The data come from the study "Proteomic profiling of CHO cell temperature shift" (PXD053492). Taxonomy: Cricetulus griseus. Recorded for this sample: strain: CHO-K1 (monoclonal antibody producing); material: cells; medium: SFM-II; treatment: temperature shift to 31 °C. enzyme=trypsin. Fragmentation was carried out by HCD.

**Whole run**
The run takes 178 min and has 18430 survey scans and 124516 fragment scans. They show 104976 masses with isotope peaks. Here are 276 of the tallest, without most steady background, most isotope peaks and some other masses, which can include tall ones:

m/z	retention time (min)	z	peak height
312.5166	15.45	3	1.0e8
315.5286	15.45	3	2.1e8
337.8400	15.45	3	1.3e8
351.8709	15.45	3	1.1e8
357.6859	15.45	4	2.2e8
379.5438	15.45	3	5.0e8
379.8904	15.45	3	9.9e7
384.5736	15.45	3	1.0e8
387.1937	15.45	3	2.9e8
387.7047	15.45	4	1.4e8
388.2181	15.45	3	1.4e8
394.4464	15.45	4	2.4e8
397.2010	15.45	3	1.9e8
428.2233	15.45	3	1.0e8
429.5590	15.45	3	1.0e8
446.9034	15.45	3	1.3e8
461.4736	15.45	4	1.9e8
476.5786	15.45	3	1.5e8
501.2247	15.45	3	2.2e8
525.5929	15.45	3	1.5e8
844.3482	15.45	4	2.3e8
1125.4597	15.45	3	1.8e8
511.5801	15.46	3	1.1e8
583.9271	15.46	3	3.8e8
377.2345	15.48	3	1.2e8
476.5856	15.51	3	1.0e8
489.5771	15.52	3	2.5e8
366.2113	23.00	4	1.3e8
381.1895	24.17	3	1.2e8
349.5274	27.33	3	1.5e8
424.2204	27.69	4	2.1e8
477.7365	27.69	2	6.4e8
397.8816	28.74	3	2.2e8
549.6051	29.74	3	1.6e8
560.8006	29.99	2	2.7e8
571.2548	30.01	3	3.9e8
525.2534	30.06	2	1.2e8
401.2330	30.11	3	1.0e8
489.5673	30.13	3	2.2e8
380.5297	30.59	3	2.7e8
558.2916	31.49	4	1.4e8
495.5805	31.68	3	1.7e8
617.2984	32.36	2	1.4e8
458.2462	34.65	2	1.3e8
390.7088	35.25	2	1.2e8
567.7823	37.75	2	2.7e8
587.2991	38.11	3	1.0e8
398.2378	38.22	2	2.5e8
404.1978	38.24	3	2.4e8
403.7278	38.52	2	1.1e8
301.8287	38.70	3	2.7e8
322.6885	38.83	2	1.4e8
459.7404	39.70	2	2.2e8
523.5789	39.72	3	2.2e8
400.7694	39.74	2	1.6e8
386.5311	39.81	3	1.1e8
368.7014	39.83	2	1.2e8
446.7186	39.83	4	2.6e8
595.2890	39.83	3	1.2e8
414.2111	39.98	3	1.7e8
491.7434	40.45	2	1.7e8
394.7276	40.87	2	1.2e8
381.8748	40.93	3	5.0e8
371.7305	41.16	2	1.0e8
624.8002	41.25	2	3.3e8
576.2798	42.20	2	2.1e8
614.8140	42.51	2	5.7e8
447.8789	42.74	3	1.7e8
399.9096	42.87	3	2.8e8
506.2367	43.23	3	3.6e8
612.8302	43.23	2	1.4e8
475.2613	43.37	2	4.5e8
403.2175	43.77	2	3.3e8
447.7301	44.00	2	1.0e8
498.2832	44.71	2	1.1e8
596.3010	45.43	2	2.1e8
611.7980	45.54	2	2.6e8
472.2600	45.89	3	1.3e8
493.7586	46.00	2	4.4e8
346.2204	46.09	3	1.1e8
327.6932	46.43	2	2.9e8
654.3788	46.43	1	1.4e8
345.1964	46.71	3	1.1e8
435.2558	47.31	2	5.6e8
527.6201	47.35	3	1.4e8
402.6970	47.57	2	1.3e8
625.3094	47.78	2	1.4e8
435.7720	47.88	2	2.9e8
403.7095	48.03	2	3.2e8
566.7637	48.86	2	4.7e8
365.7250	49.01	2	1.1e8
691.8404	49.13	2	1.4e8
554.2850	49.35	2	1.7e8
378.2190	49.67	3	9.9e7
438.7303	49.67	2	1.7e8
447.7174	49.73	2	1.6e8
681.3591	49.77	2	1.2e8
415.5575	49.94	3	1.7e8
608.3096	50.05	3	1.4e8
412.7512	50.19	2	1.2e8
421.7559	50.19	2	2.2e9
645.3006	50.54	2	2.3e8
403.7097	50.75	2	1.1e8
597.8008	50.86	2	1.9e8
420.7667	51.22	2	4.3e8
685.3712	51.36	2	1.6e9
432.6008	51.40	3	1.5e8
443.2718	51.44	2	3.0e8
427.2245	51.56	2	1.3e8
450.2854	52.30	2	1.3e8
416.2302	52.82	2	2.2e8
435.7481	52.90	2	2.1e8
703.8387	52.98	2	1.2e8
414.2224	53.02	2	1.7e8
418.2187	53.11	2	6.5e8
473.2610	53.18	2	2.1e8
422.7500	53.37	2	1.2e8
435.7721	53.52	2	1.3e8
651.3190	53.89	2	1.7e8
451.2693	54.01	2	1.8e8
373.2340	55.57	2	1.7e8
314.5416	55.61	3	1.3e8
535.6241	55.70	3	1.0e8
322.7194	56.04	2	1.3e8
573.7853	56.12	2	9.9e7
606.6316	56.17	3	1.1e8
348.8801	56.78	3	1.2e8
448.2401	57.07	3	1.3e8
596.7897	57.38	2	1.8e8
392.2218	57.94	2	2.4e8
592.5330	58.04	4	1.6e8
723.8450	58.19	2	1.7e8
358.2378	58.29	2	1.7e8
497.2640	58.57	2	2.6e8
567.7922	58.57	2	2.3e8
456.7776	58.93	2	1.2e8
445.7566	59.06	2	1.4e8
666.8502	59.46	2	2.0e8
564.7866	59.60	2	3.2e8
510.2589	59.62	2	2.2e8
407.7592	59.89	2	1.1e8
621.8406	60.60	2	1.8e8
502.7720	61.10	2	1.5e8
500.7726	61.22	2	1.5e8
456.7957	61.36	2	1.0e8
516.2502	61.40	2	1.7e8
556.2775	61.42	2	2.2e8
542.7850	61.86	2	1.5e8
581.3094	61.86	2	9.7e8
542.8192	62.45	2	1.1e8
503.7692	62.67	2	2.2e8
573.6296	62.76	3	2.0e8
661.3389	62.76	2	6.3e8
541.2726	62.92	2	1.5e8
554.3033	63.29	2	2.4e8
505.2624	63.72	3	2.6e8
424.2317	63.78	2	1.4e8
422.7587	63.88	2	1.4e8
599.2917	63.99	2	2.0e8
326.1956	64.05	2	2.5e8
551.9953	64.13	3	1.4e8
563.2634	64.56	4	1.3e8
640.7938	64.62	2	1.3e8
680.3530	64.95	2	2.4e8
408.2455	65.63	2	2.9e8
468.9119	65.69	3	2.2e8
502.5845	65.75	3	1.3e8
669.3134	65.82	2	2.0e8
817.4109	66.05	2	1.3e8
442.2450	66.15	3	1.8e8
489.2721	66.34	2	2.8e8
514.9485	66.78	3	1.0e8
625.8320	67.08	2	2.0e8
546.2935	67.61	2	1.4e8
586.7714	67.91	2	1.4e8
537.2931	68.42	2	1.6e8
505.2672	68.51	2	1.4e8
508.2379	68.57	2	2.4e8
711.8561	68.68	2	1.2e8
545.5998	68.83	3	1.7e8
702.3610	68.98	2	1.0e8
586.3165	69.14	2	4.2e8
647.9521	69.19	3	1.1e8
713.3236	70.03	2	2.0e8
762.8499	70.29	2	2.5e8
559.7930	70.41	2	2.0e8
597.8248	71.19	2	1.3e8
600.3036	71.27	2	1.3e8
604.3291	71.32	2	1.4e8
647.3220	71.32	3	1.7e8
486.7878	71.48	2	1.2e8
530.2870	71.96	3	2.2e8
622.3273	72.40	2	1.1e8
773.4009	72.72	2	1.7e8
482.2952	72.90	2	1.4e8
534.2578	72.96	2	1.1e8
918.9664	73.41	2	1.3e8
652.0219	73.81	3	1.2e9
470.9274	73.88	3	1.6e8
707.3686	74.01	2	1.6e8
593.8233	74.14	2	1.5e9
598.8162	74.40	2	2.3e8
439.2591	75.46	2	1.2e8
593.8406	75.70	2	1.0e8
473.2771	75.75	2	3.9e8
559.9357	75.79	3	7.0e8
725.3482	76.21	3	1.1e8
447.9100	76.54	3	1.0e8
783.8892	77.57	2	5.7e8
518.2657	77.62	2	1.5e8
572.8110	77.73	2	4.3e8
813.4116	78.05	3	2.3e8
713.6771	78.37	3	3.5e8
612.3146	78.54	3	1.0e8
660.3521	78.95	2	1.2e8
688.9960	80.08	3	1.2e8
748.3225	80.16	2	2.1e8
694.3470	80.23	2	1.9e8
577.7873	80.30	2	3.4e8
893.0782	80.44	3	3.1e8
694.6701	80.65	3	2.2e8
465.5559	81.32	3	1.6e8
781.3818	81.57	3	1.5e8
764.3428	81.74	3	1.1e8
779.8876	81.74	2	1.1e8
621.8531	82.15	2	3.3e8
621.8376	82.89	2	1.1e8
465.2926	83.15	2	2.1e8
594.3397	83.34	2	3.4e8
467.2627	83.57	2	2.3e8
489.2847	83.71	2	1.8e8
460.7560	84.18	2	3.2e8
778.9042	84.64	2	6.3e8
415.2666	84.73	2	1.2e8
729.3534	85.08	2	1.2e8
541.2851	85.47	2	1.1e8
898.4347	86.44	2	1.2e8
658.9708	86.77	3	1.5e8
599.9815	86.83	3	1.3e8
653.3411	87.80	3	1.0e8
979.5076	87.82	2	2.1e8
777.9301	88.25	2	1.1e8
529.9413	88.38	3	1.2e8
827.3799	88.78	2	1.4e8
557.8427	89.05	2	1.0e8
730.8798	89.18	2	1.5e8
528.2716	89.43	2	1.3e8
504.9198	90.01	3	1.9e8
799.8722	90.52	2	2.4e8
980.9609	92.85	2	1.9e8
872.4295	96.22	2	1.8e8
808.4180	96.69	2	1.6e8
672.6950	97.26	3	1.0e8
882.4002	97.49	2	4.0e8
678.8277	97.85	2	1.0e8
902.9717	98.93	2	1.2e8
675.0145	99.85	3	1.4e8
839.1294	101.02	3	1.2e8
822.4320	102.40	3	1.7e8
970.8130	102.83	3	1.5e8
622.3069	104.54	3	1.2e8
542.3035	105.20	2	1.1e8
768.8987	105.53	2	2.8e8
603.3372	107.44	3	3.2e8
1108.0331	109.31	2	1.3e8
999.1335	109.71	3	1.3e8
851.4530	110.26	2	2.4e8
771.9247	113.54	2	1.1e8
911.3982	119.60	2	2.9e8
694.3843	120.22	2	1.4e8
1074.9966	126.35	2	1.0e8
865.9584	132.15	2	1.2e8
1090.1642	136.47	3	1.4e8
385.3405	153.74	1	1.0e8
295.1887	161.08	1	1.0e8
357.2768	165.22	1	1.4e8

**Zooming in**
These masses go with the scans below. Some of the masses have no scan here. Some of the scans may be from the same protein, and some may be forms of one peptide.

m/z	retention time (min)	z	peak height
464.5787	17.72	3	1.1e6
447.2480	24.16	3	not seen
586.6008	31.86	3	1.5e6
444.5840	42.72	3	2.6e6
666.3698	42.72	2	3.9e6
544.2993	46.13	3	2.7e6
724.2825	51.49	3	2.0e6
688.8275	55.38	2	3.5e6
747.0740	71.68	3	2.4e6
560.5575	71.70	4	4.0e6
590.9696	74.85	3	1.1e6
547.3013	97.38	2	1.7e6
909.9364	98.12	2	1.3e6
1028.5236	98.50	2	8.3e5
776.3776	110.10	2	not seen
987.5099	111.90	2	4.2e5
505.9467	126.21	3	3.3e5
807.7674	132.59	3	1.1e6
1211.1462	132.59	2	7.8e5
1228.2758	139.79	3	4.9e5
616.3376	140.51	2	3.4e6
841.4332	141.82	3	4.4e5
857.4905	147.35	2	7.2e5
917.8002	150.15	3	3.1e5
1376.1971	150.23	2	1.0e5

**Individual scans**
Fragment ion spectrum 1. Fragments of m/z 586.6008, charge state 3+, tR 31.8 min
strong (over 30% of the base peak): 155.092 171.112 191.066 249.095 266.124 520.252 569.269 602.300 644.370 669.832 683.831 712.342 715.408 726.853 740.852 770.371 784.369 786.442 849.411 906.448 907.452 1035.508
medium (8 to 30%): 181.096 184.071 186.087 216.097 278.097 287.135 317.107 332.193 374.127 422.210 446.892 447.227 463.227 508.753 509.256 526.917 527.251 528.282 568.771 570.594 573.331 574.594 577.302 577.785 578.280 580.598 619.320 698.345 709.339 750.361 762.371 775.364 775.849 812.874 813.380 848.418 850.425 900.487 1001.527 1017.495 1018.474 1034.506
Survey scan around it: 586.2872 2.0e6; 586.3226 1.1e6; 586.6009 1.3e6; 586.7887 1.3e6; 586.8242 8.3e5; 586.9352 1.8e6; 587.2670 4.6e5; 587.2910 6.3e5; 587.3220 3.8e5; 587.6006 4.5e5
Possible peptides: no reliable match
Seems to contain ions of: VATNAAAQNAIK, charge 2, m/z 586.32; its peaks: b(2) 171.112, y(5) 573.331, y(6) 644.370, y(7) 715.408, y(8) 786.442, y(9) 900.487

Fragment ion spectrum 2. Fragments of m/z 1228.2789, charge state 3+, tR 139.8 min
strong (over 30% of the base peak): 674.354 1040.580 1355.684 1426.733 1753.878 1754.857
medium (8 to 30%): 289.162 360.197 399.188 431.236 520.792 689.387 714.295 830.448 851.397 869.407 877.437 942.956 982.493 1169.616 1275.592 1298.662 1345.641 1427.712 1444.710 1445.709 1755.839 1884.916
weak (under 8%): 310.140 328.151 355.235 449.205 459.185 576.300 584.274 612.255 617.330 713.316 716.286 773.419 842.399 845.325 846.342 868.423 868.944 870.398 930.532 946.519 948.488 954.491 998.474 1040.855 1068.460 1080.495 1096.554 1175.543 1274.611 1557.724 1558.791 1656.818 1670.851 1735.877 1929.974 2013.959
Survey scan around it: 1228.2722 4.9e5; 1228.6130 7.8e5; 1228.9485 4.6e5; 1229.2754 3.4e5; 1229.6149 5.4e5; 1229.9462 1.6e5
Possible peptides: {"GLDYYTGVIYEAVLLQMPTEAGEEPLGVGSVAAGGR": "99%"}
From: Histidine--tRNA ligase, cytoplasmic (Hars1, A0A8C2LIL4)
Marked peaks: [(1040.580, "y(12)"), (1753.878, "y(19)"), (674.354, "y(8)"), (1355.684, "y(15)"), (1426.733, "y(16)"), (830.448, "y(10)"), (877.437, "y(19)^2+"), (1169.616, "y(13)"), (869.407, "b(8)"), (942.956, "y(20)^2+"), (289.162, "y(3)"), (520.792, "y(12)^2+"), (431.236, "y(5)"), (1445.709, "b(13) isotope"), (1444.710, "b(13)"), (1298.662, "y(14)"), (982.493, "b(9)"), (1884.916, "y(20)"), (360.197, "y(4)"), (851.397, "b(8)-H2O"), (1345.641, "b(12)"), (399.188, "int PTEA"), (1274.611, "b(11)"), (1670.851, "b(15)"), (584.274, "a(5)"), (868.423, "y(19)-H2O^2+"), (355.235, "int LLQ"), (1735.877, "y(19)-H2O"), (773.419, "y(9)"), (998.474, "y(21)-NH3^2+"), (328.151, "int PTE"), (617.330, "y(7)"), (713.316, "b(6)"), (449.205, "b(4)"), (1656.818, "y(18)"), (310.140, "int PTE-H2O"), (1929.974, "b(17)"), (954.491, "a(9)"), (612.255, "b(5)")]

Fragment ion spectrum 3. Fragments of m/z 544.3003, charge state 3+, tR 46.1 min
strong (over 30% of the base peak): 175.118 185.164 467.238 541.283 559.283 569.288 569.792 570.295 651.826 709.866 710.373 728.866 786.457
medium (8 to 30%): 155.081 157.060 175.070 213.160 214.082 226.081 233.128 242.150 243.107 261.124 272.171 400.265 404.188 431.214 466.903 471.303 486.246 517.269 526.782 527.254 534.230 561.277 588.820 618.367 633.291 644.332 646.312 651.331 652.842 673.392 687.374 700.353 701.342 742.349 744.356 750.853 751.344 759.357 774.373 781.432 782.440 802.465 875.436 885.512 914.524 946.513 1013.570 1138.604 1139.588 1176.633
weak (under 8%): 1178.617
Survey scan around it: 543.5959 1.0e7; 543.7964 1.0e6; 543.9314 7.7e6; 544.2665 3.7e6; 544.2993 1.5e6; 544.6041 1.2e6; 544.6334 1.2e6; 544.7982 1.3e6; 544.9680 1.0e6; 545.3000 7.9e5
Possible peptides: {"VINQYQVVKPTADR": "99%"}
From: Kelch-like protein 36 (H671_3g8749, A0A061IES5)
Marked peaks: [(185.164, "a(2)"), (710.373, "y(12)^2+ isotope"), (709.866, "y(12)^2+"), (559.283, "y(5)"), (786.457, "y(7)"), (175.118, "y(1)"), (687.374, "y(6)"), (213.160, "b(2)"), (588.820, "y(10)^2+"), (885.512, "y(8)"), (1176.633, "y(10)"), (1013.570, "y(9)"), (652.842, "y(11)^2+"), (644.332, "y(11)-NH3^2+"), (534.230, "int NQYQ")]
Likely interfering peptide: SSGPYGGGGQYFAKPR, charge 3, m/z 543.60; its peaks: b(2) 175.070, y(2) 272.171, y(3) 400.265, y(4) 471.303, y(5) 618.367, y(6) 781.432

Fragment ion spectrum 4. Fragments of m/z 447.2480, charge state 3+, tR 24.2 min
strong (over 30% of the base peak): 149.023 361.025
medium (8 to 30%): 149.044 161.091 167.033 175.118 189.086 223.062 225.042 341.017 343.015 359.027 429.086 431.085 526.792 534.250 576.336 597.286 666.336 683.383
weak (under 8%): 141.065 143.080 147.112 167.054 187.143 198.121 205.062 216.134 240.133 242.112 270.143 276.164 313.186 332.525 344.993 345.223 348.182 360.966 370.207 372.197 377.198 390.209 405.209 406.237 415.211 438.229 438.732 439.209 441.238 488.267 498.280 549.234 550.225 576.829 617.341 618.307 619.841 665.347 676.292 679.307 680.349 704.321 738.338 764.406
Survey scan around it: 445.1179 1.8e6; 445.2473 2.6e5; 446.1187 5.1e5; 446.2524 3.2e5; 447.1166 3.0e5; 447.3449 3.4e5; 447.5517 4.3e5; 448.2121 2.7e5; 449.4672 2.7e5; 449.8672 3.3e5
Possible peptides: {"TSVGPSKPVSQPR": "99%"}
From: Spindlin-1 (Spin1, G3IF87)
Marked peaks: [(683.383, "y(6)"), (526.792, "y(10)^2+"), (175.118, "y(1)"), (161.091, "a(2)"), (576.336, "y(11)^2+"), (189.086, "b(2)"), (498.280, "y(9)^2+"), (619.841, "y(12)^2+"), (406.237, "y(7)^2+"), (270.143, "b(3)-H2O"), (441.238, "precursor-H2O^3+")]

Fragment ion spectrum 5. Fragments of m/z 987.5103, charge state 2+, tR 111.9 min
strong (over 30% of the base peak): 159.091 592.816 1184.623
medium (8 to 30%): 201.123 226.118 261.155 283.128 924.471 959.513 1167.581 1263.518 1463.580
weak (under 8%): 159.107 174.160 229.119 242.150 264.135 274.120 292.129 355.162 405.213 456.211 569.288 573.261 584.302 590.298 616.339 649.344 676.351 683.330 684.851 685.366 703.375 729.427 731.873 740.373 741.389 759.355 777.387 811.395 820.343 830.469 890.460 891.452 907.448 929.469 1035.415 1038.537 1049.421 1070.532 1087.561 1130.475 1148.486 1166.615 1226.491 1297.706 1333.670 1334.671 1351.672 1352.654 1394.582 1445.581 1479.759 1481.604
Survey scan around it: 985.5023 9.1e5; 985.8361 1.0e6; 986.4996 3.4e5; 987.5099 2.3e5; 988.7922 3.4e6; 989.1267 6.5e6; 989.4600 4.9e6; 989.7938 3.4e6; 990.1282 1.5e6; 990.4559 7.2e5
Possible peptides: no peptide assigned

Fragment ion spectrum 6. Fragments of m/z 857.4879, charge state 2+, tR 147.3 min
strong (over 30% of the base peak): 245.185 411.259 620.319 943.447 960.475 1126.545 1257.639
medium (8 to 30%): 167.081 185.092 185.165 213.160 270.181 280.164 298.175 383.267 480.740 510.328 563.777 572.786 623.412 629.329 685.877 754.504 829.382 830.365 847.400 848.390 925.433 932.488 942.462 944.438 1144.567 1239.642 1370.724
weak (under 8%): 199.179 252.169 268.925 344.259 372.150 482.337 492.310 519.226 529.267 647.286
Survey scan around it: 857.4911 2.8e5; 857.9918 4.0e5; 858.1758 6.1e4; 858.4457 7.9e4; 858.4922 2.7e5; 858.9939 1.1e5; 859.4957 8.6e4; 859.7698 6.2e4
Possible peptides: {"FGAQNESLLPSILVLL": "90%"}
From: Coatomer subunit gamma (A0A8C2MVK5)
Marked peaks: [(960.475, "b(9)"), (1126.545, "b(11)-H2O"), (411.259, "int SLLP"), (943.447, "b(9)-NH3"), (245.185, "y(2)"), (1257.639, "b(12)"), (280.164, "int LPS-H2O"), (847.400, "b(8)"), (298.175, "int LPS"), (1144.567, "b(11)"), (510.328, "int PSILV"), (942.462, "b(9)-H2O"), (167.081, "int PS-H2O"), (213.160, "int LV"), (1239.642, "b(12)-H2O"), (185.092, "int PS"), (1370.724, "b(13)"), (185.165, "int LV-CO"), (754.504, "y(7)"), (830.365, "b(8)-NH3"), (829.382, "b(8)-H2O"), (623.412, "int PSILVL"), (372.150, "int QNE"), (647.286, "b(6)"), (344.259, "y(3)")]

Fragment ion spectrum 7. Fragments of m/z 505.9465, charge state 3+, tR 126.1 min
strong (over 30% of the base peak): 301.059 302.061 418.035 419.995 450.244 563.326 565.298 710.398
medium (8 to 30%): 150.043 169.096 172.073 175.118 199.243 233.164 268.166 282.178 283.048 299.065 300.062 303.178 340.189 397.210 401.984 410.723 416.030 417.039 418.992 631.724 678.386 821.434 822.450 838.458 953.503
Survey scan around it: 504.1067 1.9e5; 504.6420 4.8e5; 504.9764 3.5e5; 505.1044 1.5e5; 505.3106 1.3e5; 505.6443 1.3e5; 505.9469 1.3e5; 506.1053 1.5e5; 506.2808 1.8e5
Possible peptides: {"GPLEPALQFLFQR": "99%"}
From: Monofunctional C1-tetrahydrofolate synthase, mitochondrial (Mthfd1l, G3GU10)
Marked peaks: [(710.398, "y(5)"), (450.244, "y(3)"), (563.326, "y(4)"), (565.298, "b(6)"), (397.210, "b(4)"), (678.386, "b(7)"), (175.118, "y(1)"), (821.434, "y(6)-NH3"), (838.458, "y(6)"), (303.178, "y(2)"), (268.166, "b(3)"), (169.096, "int PA"), (953.503, "b(9)"), (340.189, "int PLE")]

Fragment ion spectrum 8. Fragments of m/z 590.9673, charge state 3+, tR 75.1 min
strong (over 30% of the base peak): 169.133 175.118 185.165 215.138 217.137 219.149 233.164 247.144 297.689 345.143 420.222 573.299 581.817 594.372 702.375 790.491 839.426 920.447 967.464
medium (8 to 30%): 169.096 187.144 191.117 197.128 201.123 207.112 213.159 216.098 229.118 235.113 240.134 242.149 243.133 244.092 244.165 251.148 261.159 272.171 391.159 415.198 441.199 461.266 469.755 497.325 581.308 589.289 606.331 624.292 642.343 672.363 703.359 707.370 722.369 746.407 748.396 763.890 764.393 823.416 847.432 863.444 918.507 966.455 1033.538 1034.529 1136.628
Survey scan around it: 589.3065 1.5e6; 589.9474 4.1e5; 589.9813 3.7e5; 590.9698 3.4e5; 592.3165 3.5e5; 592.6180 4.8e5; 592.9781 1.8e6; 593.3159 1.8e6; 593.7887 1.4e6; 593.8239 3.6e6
Possible peptides: {"LMNEFTNMPVPPKPR": "99%"}
From: Kelch-like protein 36 (H671_3g8749, A0A061IES5)
Marked peaks: [(594.372, "y(5)"), (790.491, "y(7)"), (217.137, "a(2)"), (297.689, "y(5)^2+"), (175.118, "y(1)"), (764.393, "y(13)^2+ isotope"), (763.890, "y(13)^2+"), (642.343, "y(11)^2+"), (497.325, "y(4)"), (272.171, "y(2)"), (461.266, "y(8)^2+"), (391.159, "int NEF"), (1136.628, "y(10)")]

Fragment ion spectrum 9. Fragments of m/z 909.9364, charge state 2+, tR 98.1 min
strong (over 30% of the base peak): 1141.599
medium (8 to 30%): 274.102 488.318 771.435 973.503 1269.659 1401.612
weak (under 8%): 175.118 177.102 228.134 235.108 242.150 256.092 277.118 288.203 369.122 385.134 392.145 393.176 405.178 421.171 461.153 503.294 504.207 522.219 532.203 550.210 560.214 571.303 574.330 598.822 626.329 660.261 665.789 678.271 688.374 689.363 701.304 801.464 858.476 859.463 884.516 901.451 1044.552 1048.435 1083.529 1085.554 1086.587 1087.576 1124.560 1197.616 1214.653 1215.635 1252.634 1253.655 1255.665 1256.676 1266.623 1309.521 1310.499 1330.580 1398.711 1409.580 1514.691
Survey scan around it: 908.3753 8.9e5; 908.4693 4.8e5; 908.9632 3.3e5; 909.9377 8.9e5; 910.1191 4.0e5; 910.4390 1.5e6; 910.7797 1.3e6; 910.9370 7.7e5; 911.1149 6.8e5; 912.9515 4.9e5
Possible peptides: {"GTDFEQPC[+57.0215]LPADSLLR": "99%"}
From: Kelch-like protein 36 (H671_3g8749, A0A061IES5)
Marked peaks: [(1141.599, "y(10)"), (771.435, "y(7)"), (1269.659, "y(11)"), (488.318, "y(4)"), (274.102, "b(3)"), (626.329, "y(11)-H2O^2+"), (550.210, "b(5)"), (532.203, "b(5)-H2O"), (1398.711, "y(12)"), (660.261, "b(6)-H2O"), (393.176, "a(4)"), (256.092, "b(3)-H2O"), (1252.634, "y(11)-NH3"), (175.118, "y(1)"), (1044.552, "y(9)"), (678.271, "b(6)"), (571.303, "y(10)^2+"), (277.118, "int FE"), (884.516, "y(8)"), (421.171, "b(4)"), (405.178, "int FEQ"), (392.145, "int DFE"), (1048.435, "b(9)"), (288.203, "y(2)"), (522.219, "a(5)")]

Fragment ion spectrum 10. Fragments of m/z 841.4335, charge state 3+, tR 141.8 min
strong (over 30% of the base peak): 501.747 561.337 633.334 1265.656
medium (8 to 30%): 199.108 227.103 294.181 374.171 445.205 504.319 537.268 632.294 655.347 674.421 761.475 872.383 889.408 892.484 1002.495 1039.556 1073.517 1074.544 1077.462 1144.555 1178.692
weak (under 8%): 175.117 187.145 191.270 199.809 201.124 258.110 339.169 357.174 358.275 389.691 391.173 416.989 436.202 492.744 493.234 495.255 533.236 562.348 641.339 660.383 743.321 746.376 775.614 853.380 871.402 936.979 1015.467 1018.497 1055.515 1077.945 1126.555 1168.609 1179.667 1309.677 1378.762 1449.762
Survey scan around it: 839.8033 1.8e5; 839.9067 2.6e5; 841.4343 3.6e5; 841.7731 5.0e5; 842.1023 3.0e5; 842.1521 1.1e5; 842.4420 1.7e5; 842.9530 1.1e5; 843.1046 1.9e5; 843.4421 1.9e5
Possible peptides: {"QDIFQEQLAAIPEFMSLGPLFK": "99%"}
From: Coatomer subunit gamma (A0A8C2MVK5)
Marked peaks: [(1265.656, "y(11)"), (561.337, "y(5)"), (633.334, "y(11)^2+"), (889.408, "b(7)"), (227.103, "int PE"), (1144.555, "b(10)"), (1039.556, "y(9)"), (504.319, "y(4)"), (374.171, "int PEF"), (1073.517, "b(9)"), (199.108, "int PE-CO"), (1002.495, "b(8)"), (892.484, "y(8)"), (294.181, "y(2)"), (674.421, "y(6)"), (872.383, "b(7)-NH3"), (632.294, "b(5)"), (1074.544, "y(19)-H2O^2+"), (357.174, "b(3)"), (201.124, "int SL"), (1055.515, "b(9)-H2O"), (1449.762, "y(13)"), (1126.555, "b(10)-H2O"), (339.169, "b(3)-H2O"), (1168.609, "y(10)"), (533.236, "int FQEQ"), (871.402, "b(7)-H2O"), (1378.762, "y(12)")]

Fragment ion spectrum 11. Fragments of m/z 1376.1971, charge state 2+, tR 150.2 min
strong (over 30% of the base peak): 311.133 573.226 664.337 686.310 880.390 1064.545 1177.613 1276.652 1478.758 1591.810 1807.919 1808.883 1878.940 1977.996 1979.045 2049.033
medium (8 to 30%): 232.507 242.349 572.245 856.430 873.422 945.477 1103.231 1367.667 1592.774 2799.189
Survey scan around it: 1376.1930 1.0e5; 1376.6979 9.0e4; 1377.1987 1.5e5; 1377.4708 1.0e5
Possible peptides: {"QAQFDIAVASEIMAVLALTDSLADMK": "90%"}
From: Monofunctional C1-tetrahydrofolate synthase, mitochondrial (Mthfd1l, G3GU10)
Marked peaks: [(1878.940, "y(18)"), (1177.613, "y(11)"), (311.133, "b(3)-NH3"), (686.310, "b(6)-NH3"), (1977.996, "y(19)"), (1064.545, "y(10)"), (1478.758, "y(14)"), (1807.919, "y(17)"), (573.226, "b(5)-NH3"), (1276.652, "y(24)^2+"), (2049.033, "y(20)"), (664.337, "y(6)"), (572.245, "b(5)-H2O"), (856.430, "b(8)-NH3"), (1367.667, "precursor-NH3^2+")]

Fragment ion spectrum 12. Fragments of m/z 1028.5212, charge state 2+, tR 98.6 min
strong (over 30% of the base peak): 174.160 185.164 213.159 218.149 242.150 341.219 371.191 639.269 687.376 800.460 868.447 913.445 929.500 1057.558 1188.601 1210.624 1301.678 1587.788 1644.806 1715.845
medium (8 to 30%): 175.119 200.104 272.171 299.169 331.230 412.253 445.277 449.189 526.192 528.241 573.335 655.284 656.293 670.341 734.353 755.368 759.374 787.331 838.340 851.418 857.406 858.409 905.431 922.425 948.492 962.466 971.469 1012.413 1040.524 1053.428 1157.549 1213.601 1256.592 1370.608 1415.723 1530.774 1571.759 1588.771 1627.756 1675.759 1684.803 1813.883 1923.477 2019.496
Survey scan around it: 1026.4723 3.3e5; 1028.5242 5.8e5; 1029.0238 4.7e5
Possible peptides: {"VIQAGGDNLMQEINQNLAK": "99%"}
From: Monofunctional C1-tetrahydrofolate synthase, mitochondrial (Mthfd1l, G3GU10)
Marked peaks: [(1188.601, "y(10)"), (341.219, "b(3)"), (687.376, "y(6)"), (1715.845, "y(16)"), (1644.806, "y(15)"), (1057.558, "y(9)"), (929.500, "y(8)"), (185.164, "a(2)"), (913.445, "y(17)-H2O^2+"), (800.460, "y(7)"), (1587.788, "y(14)"), (218.149, "y(2)"), (1301.678, "y(11)"), (371.191, "int QEI"), (213.159, "b(2)"), (868.447, "b(9)"), (242.150, "int IQ"), (1040.524, "y(9)-NH3"), (1415.723, "y(12)"), (858.409, "y(16)^2+"), (200.104, "int QA"), (1530.774, "y(13)"), (331.230, "y(3)"), (573.335, "y(5)"), (1627.756, "y(15)-NH3"), (445.277, "y(4)"), (412.253, "b(4)"), (755.368, "b(8)"), (851.418, "b(9)-NH3"), (1256.592, "b(12)"), (299.169, "int NLA"), (670.341, "y(6)-NH3")]

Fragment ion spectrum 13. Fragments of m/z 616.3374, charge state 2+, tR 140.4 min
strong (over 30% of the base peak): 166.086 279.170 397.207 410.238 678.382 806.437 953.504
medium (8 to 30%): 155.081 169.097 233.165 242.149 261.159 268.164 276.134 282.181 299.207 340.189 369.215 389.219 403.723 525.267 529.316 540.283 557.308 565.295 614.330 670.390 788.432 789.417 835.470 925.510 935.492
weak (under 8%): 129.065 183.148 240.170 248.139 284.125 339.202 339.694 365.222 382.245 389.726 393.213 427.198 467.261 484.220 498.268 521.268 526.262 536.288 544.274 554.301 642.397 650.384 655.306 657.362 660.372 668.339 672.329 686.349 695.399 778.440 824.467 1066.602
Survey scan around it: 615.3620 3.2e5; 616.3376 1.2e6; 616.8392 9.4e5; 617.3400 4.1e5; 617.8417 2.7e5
Relative to scan 7, the neutral mass is about 284.16 Da lighter. Shared peaks include scan 7's b(3), b(4), b(6), b(7) and b(9). Moved by the same mass: that scan's y(3) to 166.086 (y(1) here), y(4) to 279.170 (y(2) here), y(6) to 554.301 (y(4) here).
Possible peptides: {"GPLEPALQFLF": "99%"}
From: Monofunctional C1-tetrahydrofolate synthase, mitochondrial (Mthfd1l, G3GU10)
Marked peaks: [(806.437, "b(8)"), (166.086, "y(1)"), (953.504, "b(9)"), (410.238, "int PALQ"), (397.207, "b(4)"), (678.382, "b(7)"), (279.170, "y(2)"), (155.081, "b(2)"), (565.295, "b(6)"), (557.308, "int PALQF"), (268.164, "b(3)"), (369.215, "a(4)"), (389.219, "int LQF"), (261.159, "y(2)-H2O"), (282.181, "int PAL"), (169.097, "int PA"), (835.470, "y(7)"), (789.417, "b(8)-NH3"), (242.149, "int LQ"), (670.390, "int PALQFL"), (925.510, "a(9)"), (935.492, "b(9)-H2O"), (788.432, "b(8)-H2O"), (276.134, "int QF"), (240.170, "a(3)"), (778.440, "a(8)"), (660.372, "b(7)-H2O"), (536.288, "y(4)-H2O"), (554.301, "y(4)"), (248.139, "int QF-CO"), (650.384, "a(7)")]

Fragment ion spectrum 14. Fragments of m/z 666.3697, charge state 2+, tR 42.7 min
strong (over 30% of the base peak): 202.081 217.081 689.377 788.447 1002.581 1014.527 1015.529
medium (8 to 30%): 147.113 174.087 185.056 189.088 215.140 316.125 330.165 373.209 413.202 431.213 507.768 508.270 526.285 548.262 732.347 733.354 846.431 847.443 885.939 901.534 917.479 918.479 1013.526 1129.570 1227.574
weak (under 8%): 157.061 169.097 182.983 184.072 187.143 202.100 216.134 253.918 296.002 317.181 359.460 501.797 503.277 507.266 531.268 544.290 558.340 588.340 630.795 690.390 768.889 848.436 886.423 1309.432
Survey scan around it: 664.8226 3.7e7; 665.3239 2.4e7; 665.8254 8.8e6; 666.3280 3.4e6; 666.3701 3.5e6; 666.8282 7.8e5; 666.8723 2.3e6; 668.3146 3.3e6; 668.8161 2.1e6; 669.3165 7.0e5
Possible peptides: {"SEITLVTSKPEK": "99%"}
From: Coatomer subunit gamma (A0A8C2MVK5)
Marked peaks: [(217.081, "b(2)"), (788.447, "y(7)"), (1002.581, "y(9)"), (689.377, "y(6)"), (901.534, "y(8)"), (373.209, "y(3)"), (413.202, "b(4)-H2O"), (330.165, "b(3)"), (189.088, "a(2)"), (147.113, "y(1)"), (431.213, "b(4)"), (526.285, "b(5)-H2O"), (558.340, "y(10)^2+"), (501.797, "y(9)^2+"), (588.340, "y(5)"), (317.181, "int TSK"), (544.290, "b(5)")]

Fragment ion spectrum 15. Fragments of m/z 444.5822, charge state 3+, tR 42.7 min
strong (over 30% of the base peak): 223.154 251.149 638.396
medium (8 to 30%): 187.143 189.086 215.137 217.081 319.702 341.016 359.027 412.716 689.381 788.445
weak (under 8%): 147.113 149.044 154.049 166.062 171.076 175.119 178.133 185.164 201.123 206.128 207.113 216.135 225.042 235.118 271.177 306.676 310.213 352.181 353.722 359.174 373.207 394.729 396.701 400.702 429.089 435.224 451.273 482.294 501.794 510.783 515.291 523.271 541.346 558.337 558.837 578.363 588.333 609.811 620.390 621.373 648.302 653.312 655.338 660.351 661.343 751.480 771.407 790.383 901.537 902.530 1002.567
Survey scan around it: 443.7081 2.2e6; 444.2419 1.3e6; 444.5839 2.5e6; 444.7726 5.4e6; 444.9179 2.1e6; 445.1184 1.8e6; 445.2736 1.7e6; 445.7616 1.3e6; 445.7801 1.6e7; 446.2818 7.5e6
Same neutral mass as scan 14, at another charge and at about the same time. Recurring here: scan 14's y(1), y(3), y(5), y(6), y(7), y(8), y(9)^2+ and y(10)^2+.
Possible peptides: {"SEITLVTSKPEK": "99%"}
From: Coatomer subunit gamma (A0A8C2MVK5)
Marked peaks: [(189.086, "a(2)"), (689.381, "y(6)"), (217.081, "b(2)"), (788.445, "y(7)"), (501.794, "y(9)^2+"), (373.207, "y(3)"), (147.113, "y(1)"), (901.537, "y(8)"), (558.837, "y(10)^2+ isotope"), (394.729, "y(7)^2+"), (451.273, "y(8)^2+"), (588.333, "y(5)"), (558.337, "y(10)^2+")]

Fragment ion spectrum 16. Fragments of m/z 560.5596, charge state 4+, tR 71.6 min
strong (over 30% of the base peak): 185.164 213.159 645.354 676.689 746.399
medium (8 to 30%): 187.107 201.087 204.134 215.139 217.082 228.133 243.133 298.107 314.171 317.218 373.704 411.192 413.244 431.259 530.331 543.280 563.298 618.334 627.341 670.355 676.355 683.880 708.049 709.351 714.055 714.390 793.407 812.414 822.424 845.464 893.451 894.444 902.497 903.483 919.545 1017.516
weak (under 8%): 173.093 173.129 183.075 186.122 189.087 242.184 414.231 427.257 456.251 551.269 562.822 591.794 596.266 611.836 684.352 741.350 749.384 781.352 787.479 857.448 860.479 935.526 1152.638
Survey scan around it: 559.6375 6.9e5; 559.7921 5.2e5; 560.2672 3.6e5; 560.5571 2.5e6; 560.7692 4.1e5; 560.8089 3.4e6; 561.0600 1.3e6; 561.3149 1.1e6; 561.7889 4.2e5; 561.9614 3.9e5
Possible peptides: {"VLEALKPEKDVDGVTDVNLGK": "99%"}
From: Monofunctional C1-tetrahydrofolate synthase, mitochondrial (Mthfd1l, G3GU10)
Marked peaks: [(185.164, "a(2)"), (746.399, "y(7)"), (676.689, "y(19)^3+ isotope"), (213.159, "b(2)"), (645.354, "y(6)"), (676.355, "y(19)^3+"), (627.341, "y(6)-H2O"), (714.390, "y(20)^3+ isotope"), (204.134, "y(2)"), (431.259, "y(4)"), (530.331, "y(5)"), (793.407, "y(15)^2+"), (902.497, "y(9)"), (1017.516, "y(10)"), (217.082, "int TD"), (314.171, "y(6)-H2O^2+"), (243.133, "int LE"), (845.464, "y(8)"), (187.107, "y(2)-NH3"), (201.087, "int EA"), (714.055, "y(20)^3+"), (373.704, "y(7)^2+"), (228.133, "int NL"), (317.218, "y(3)"), (215.139, "int LE-CO"), (413.244, "b(4)"), (186.122, "y(2)-H2O"), (857.448, "y(16)^2+"), (173.093, "int EA-CO"), (183.075, "int EA-H2O"), (189.087, "int TD-CO"), (242.184, "int LK"), (414.231, "y(4)-NH3")]

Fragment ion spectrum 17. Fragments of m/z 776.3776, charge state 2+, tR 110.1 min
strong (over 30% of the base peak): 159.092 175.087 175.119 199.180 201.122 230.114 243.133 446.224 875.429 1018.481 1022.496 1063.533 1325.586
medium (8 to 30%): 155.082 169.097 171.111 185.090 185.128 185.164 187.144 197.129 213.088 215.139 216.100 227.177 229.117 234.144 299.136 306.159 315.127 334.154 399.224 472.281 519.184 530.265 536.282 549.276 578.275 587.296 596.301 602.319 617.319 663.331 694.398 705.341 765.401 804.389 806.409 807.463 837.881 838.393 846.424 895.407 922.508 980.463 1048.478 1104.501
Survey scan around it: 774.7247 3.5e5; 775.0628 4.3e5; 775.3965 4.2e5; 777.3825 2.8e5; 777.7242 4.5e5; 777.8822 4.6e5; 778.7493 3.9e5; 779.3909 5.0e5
Possible peptides: {"ILDGMFAVCGVPDSK": "99%"}
From: Histidine--tRNA ligase, cytoplasmic (Hars1, A0A8C2LIL4)
Marked peaks: [(446.224, "y(4)"), (199.180, "a(2)"), (1022.496, "y(10)"), (875.429, "y(9)"), (1325.586, "y(13)"), (804.389, "y(8)"), (602.319, "y(6)"), (234.144, "y(2)"), (530.265, "b(5)"), (399.224, "b(4)"), (227.177, "b(2)")]

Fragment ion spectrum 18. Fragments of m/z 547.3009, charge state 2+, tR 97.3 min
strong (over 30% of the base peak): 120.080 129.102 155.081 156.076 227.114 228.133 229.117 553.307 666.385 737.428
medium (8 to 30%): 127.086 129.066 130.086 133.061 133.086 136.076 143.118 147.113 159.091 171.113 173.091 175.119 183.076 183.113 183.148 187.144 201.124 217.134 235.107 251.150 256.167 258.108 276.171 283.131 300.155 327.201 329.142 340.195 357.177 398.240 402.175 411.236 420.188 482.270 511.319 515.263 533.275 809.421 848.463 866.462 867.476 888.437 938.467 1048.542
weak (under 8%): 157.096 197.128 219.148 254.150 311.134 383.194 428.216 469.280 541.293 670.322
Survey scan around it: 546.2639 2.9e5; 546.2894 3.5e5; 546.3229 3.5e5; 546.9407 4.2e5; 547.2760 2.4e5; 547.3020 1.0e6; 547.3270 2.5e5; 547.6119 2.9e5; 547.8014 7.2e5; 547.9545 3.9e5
Possible peptides: {"QEGLLSRYK": "55%"}
From: Coiled-coil alpha-helical rod protein 1 (Cchcr1, A0A9J7J4T7), if the peptide is right
Marked peaks: [(129.102, "y(1)-H2O"), (553.307, "y(4)"), (666.385, "y(5)"), (136.076, "imm(Y)"), (147.113, "y(1)"), (130.086, "y(1)-NH3"), (258.108, "b(2)"), (428.216, "b(4)"), (541.293, "b(5)")]

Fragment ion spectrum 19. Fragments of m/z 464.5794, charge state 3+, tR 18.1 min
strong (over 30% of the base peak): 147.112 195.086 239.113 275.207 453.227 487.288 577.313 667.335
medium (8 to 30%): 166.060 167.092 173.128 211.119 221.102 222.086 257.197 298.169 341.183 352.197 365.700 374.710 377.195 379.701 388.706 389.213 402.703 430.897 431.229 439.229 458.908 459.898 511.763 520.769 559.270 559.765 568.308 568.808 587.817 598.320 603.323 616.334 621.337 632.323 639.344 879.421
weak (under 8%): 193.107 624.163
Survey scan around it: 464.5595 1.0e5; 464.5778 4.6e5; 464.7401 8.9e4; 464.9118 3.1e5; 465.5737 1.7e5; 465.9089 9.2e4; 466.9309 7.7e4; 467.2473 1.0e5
Possible peptides: {"THLSLSHEPDKK": "99%"}
From: Monofunctional C1-tetrahydrofolate synthase, mitochondrial (Mthfd1l, G3GU10)
Marked peaks: [(239.113, "b(2)"), (275.207, "y(2)"), (487.288, "y(4)"), (147.112, "y(1)"), (577.313, "y(10)^2+"), (453.227, "b(8)^2+"), (598.320, "y(5)-H2O"), (431.229, "y(11)^3+ isotope"), (388.706, "b(7)^2+"), (352.197, "b(3)"), (520.769, "y(9)^2+"), (430.897, "y(11)^3+"), (341.183, "int PDK"), (511.763, "y(9)-H2O^2+"), (377.195, "y(6)^2+"), (568.808, "y(10)-NH3^2+"), (621.337, "b(6)-H2O"), (559.270, "b(10)^2+"), (221.102, "b(2)-H2O"), (568.308, "y(10)-H2O^2+"), (616.334, "y(5)"), (458.908, "precursor-NH3^3+"), (257.197, "y(2)-H2O"), (379.701, "b(7)-H2O^2+"), (439.229, "b(4)"), (639.344, "b(6)"), (211.119, "a(2)")]

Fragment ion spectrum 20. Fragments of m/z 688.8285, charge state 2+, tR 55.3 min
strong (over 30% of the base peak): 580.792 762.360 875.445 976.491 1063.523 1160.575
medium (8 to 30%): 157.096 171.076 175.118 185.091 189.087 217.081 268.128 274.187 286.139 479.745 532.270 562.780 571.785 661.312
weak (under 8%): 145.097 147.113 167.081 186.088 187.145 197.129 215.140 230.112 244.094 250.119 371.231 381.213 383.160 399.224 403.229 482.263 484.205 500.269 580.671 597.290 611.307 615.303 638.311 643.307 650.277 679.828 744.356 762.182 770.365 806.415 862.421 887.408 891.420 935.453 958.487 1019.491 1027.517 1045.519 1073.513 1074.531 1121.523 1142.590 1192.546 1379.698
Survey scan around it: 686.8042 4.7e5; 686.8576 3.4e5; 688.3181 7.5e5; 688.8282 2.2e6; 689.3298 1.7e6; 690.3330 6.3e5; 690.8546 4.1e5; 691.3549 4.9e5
Possible peptides: {"TDPSTLTEEEVR": "99%"}
From: Monofunctional C1-tetrahydrofolate synthase, mitochondrial (Mthfd1l, G3GU10)
Marked peaks: [(580.792, "y(10)^2+"), (762.360, "y(6)"), (976.491, "y(8)"), (1063.523, "y(9)"), (1160.575, "y(10)"), (875.445, "y(7)"), (185.091, "int PS"), (479.745, "y(8)-H2O^2+"), (661.312, "y(5)"), (571.785, "y(10)-H2O^2+"), (217.081, "b(2)"), (286.139, "a(3)"), (157.096, "int PS-CO"), (189.087, "a(2)"), (532.270, "y(4)"), (274.187, "y(2)"), (175.118, "y(1)"), (399.224, "int PSTL"), (167.081, "int PS-H2O"), (1045.519, "y(9)-H2O"), (403.229, "y(3)"), (679.828, "precursor-H2O^2+"), (643.307, "y(5)-H2O"), (597.290, "b(6)-H2O"), (484.205, "b(5)-H2O"), (187.145, "int TL-CO"), (615.303, "b(6)"), (958.487, "y(8)-H2O"), (215.140, "int TL"), (197.129, "int TL-H2O"), (500.269, "int PSTLT"), (744.356, "y(6)-H2O")]

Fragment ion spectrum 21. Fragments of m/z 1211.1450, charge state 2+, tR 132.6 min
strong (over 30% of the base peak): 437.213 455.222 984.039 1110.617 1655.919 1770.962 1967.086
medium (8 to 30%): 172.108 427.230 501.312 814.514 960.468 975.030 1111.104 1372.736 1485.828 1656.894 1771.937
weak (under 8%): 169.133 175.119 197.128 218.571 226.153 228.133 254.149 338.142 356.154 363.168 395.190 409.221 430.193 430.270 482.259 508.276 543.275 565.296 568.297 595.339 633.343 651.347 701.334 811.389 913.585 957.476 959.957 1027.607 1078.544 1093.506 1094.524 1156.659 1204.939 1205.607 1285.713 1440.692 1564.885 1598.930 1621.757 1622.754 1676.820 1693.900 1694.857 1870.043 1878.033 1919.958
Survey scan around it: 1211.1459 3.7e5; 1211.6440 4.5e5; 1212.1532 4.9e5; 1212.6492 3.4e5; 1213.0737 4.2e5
Possible peptides: {"GGSPGVPVN[+0.9840]GLISEENVSLLAAALR": "98%"}
From: Monofunctional C1-tetrahydrofolate synthase, mitochondrial (Mthfd1l, G3GU10)
Marked peaks: [(984.039, "y(19)^2+"), (1967.086, "y(19)"), (1110.617, "y(22)^2+"), (1770.962, "y(17)"), (455.222, "b(6)"), (437.213, "b(6)-H2O"), (1655.919, "y(16)"), (1372.736, "y(13)"), (1485.828, "y(14)"), (427.230, "a(6)"), (814.514, "y(8)"), (975.030, "y(19)-H2O^2+"), (501.312, "y(5)"), (254.149, "int PGV"), (1027.607, "y(10)"), (430.193, "int ENVS"), (430.270, "y(4)"), (482.259, "int PVN[+0.9840]GL"), (1285.713, "y(12)"), (356.154, "b(5)"), (1598.930, "y(15)"), (651.347, "b(8)"), (1870.043, "y(18)"), (565.296, "int PGVPVN[+0.9840]"), (197.128, "int VP"), (338.142, "b(5)-H2O"), (633.343, "b(8)-H2O"), (1156.659, "y(11)"), (1676.820, "b(18)-H2O"), (169.133, "int VP-CO"), (1694.857, "b(18)"), (913.585, "y(9)"), (175.119, "y(1)")]

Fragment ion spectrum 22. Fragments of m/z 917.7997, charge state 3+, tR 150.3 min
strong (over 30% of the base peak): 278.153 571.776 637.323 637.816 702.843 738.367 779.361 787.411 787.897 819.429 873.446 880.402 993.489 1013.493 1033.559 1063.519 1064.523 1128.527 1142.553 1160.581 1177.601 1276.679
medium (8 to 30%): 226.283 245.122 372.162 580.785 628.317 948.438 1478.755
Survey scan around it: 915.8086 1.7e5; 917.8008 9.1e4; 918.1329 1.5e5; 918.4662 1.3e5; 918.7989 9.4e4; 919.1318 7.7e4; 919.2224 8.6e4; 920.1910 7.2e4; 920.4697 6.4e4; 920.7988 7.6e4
Same neutral mass as scan 11, in a different charge state and at about the same time. The peaks in common include scan 11's y(10), y(11) and y(14).
Possible peptides: {"QAQFDIAVASEIMAVLALTDSLADMK": "90%"}
From: Monofunctional C1-tetrahydrofolate synthase, mitochondrial (Mthfd1l, G3GU10)
Marked peaks: [(880.402, "y(8)"), (1064.523, "y(10)"), (993.489, "y(9)"), (787.411, "y(15)-H2O^2+"), (1177.601, "y(11)"), (1276.679, "y(12)"), (779.361, "y(7)"), (873.446, "b(8)"), (278.153, "y(2)"), (1142.553, "b(11)-H2O"), (1013.493, "b(10)-H2O"), (787.897, "y(15)-NH3^2+"), (1478.755, "y(14)")]

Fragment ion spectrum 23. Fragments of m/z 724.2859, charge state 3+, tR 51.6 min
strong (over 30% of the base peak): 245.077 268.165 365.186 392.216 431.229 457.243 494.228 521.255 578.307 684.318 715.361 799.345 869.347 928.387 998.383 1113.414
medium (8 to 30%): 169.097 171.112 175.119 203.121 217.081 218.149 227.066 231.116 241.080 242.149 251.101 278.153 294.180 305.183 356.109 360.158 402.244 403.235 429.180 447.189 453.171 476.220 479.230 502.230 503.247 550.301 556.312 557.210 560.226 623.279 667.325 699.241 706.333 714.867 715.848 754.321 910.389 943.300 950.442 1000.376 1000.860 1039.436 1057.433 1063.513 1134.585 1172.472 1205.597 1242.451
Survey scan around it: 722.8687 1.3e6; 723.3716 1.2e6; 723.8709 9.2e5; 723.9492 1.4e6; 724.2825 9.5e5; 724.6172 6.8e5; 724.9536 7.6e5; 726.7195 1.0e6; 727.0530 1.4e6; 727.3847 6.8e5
Possible peptides: unknown
Seems to contain ions of: GLGEHEMDEDEEDYESSAK, charge 3, m/z 723.95; its peaks: b(2) 171.112, y(2) 218.149, y(3) 305.183, y(4) 392.216, y(5) 521.255, b(6) 623.279, y(6) 684.318, b(7) 754.321, y(7) 799.345, b(8) 869.347, y(8) 928.387, b(9) 998.383, y(9) 1057.433, b(10) 1113.414, b(11) 1242.451

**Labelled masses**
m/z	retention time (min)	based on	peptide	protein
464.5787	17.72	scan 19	THLSLSHEPDKK	Mthfd1l
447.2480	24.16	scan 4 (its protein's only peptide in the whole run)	TSVGPSKPVSQPR	Spin1 (rests on one peptide)
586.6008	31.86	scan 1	unknown	-
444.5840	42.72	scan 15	SEITLVTSKPEK	Coatomer subunit gamma (A0A8C2MVK5)
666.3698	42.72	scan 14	SEITLVTSKPEK	Coatomer subunit gamma (A0A8C2MVK5)
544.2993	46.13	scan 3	VINQYQVVKPTADR	Kelch-like protein 36 (A0A061IES5)
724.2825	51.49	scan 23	unknown	-
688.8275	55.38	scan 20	TDPSTLTEEEVR	Mthfd1l
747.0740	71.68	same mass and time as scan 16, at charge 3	VLEALKPEKDVDGVTDVNLGK	Mthfd1l
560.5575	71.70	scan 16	VLEALKPEKDVDGVTDVNLGK	Mthfd1l
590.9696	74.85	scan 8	LMNEFTNMPVPPKPR	Kelch-like protein 36 (A0A061IES5)
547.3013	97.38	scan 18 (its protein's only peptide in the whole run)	QEGLLSRYK (uncertain)	Cchcr1, if the peptide is right (rests on one peptide)
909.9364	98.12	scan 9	GTDFEQPC[+57.0215]LPADSLLR	Kelch-like protein 36 (A0A061IES5)
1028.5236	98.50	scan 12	VIQAGGDNLMQEINQNLAK	Mthfd1l
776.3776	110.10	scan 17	ILDGMFAVCGVPDSK	Hars1
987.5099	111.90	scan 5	unknown	-
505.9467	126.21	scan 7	GPLEPALQFLFQR	Mthfd1l
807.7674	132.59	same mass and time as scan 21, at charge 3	GGSPGVPVN[+0.9840]GLISEENVSLLAAALR	Mthfd1l
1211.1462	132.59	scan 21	GGSPGVPVN[+0.9840]GLISEENVSLLAAALR	Mthfd1l
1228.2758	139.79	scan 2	GLDYYTGVIYEAVLLQMPTEAGEEPLGVGSVAAGGR	Hars1
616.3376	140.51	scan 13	GPLEPALQFLF	Mthfd1l
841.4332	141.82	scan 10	QDIFQEQLAAIPEFMSLGPLFK	Coatomer subunit gamma (A0A8C2MVK5)
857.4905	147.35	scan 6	FGAQNESLLPSILVLL	Coatomer subunit gamma (A0A8C2MVK5)
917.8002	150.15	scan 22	QAQFDIAVASEIMAVLALTDSLADMK	Mthfd1l
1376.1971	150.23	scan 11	QAQFDIAVASEIMAVLALTDSLADMK	Mthfd1l

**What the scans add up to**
- Scans 2 and 17: 2 peptides of Histidine--tRNA ligase, cytoplasmic (Hars1, A0A8C2LIL4). These scans cover residues 216-230 and 327-362 of its 509 residues.
- Scans 3, 8 and 9: 3 peptides of Kelch-like protein 36 (H671_3g8749, A0A061IES5). These scans cover residues 913-928, 1131-1145 and 1435-1448 of its 1461 residues.
- Scans 6, 10, 14 and 15: 3 peptides of Coatomer subunit gamma (A0A8C2MVK5). These scans cover residues 498-513, 591-602 and 608-629 of its 864 residues.
- Scans 7, 11, 12, 13, 16, 19, 20, 21 and 22: 8 peptides of Monofunctional C1-tetrahydrofolate synthase, mitochondrial (Mthfd1l, G3GU10). These scans cover residues 99-117, 166-186, 227-239, 299-323, 545-556, 598-623 and 907-918 of its 975 residues.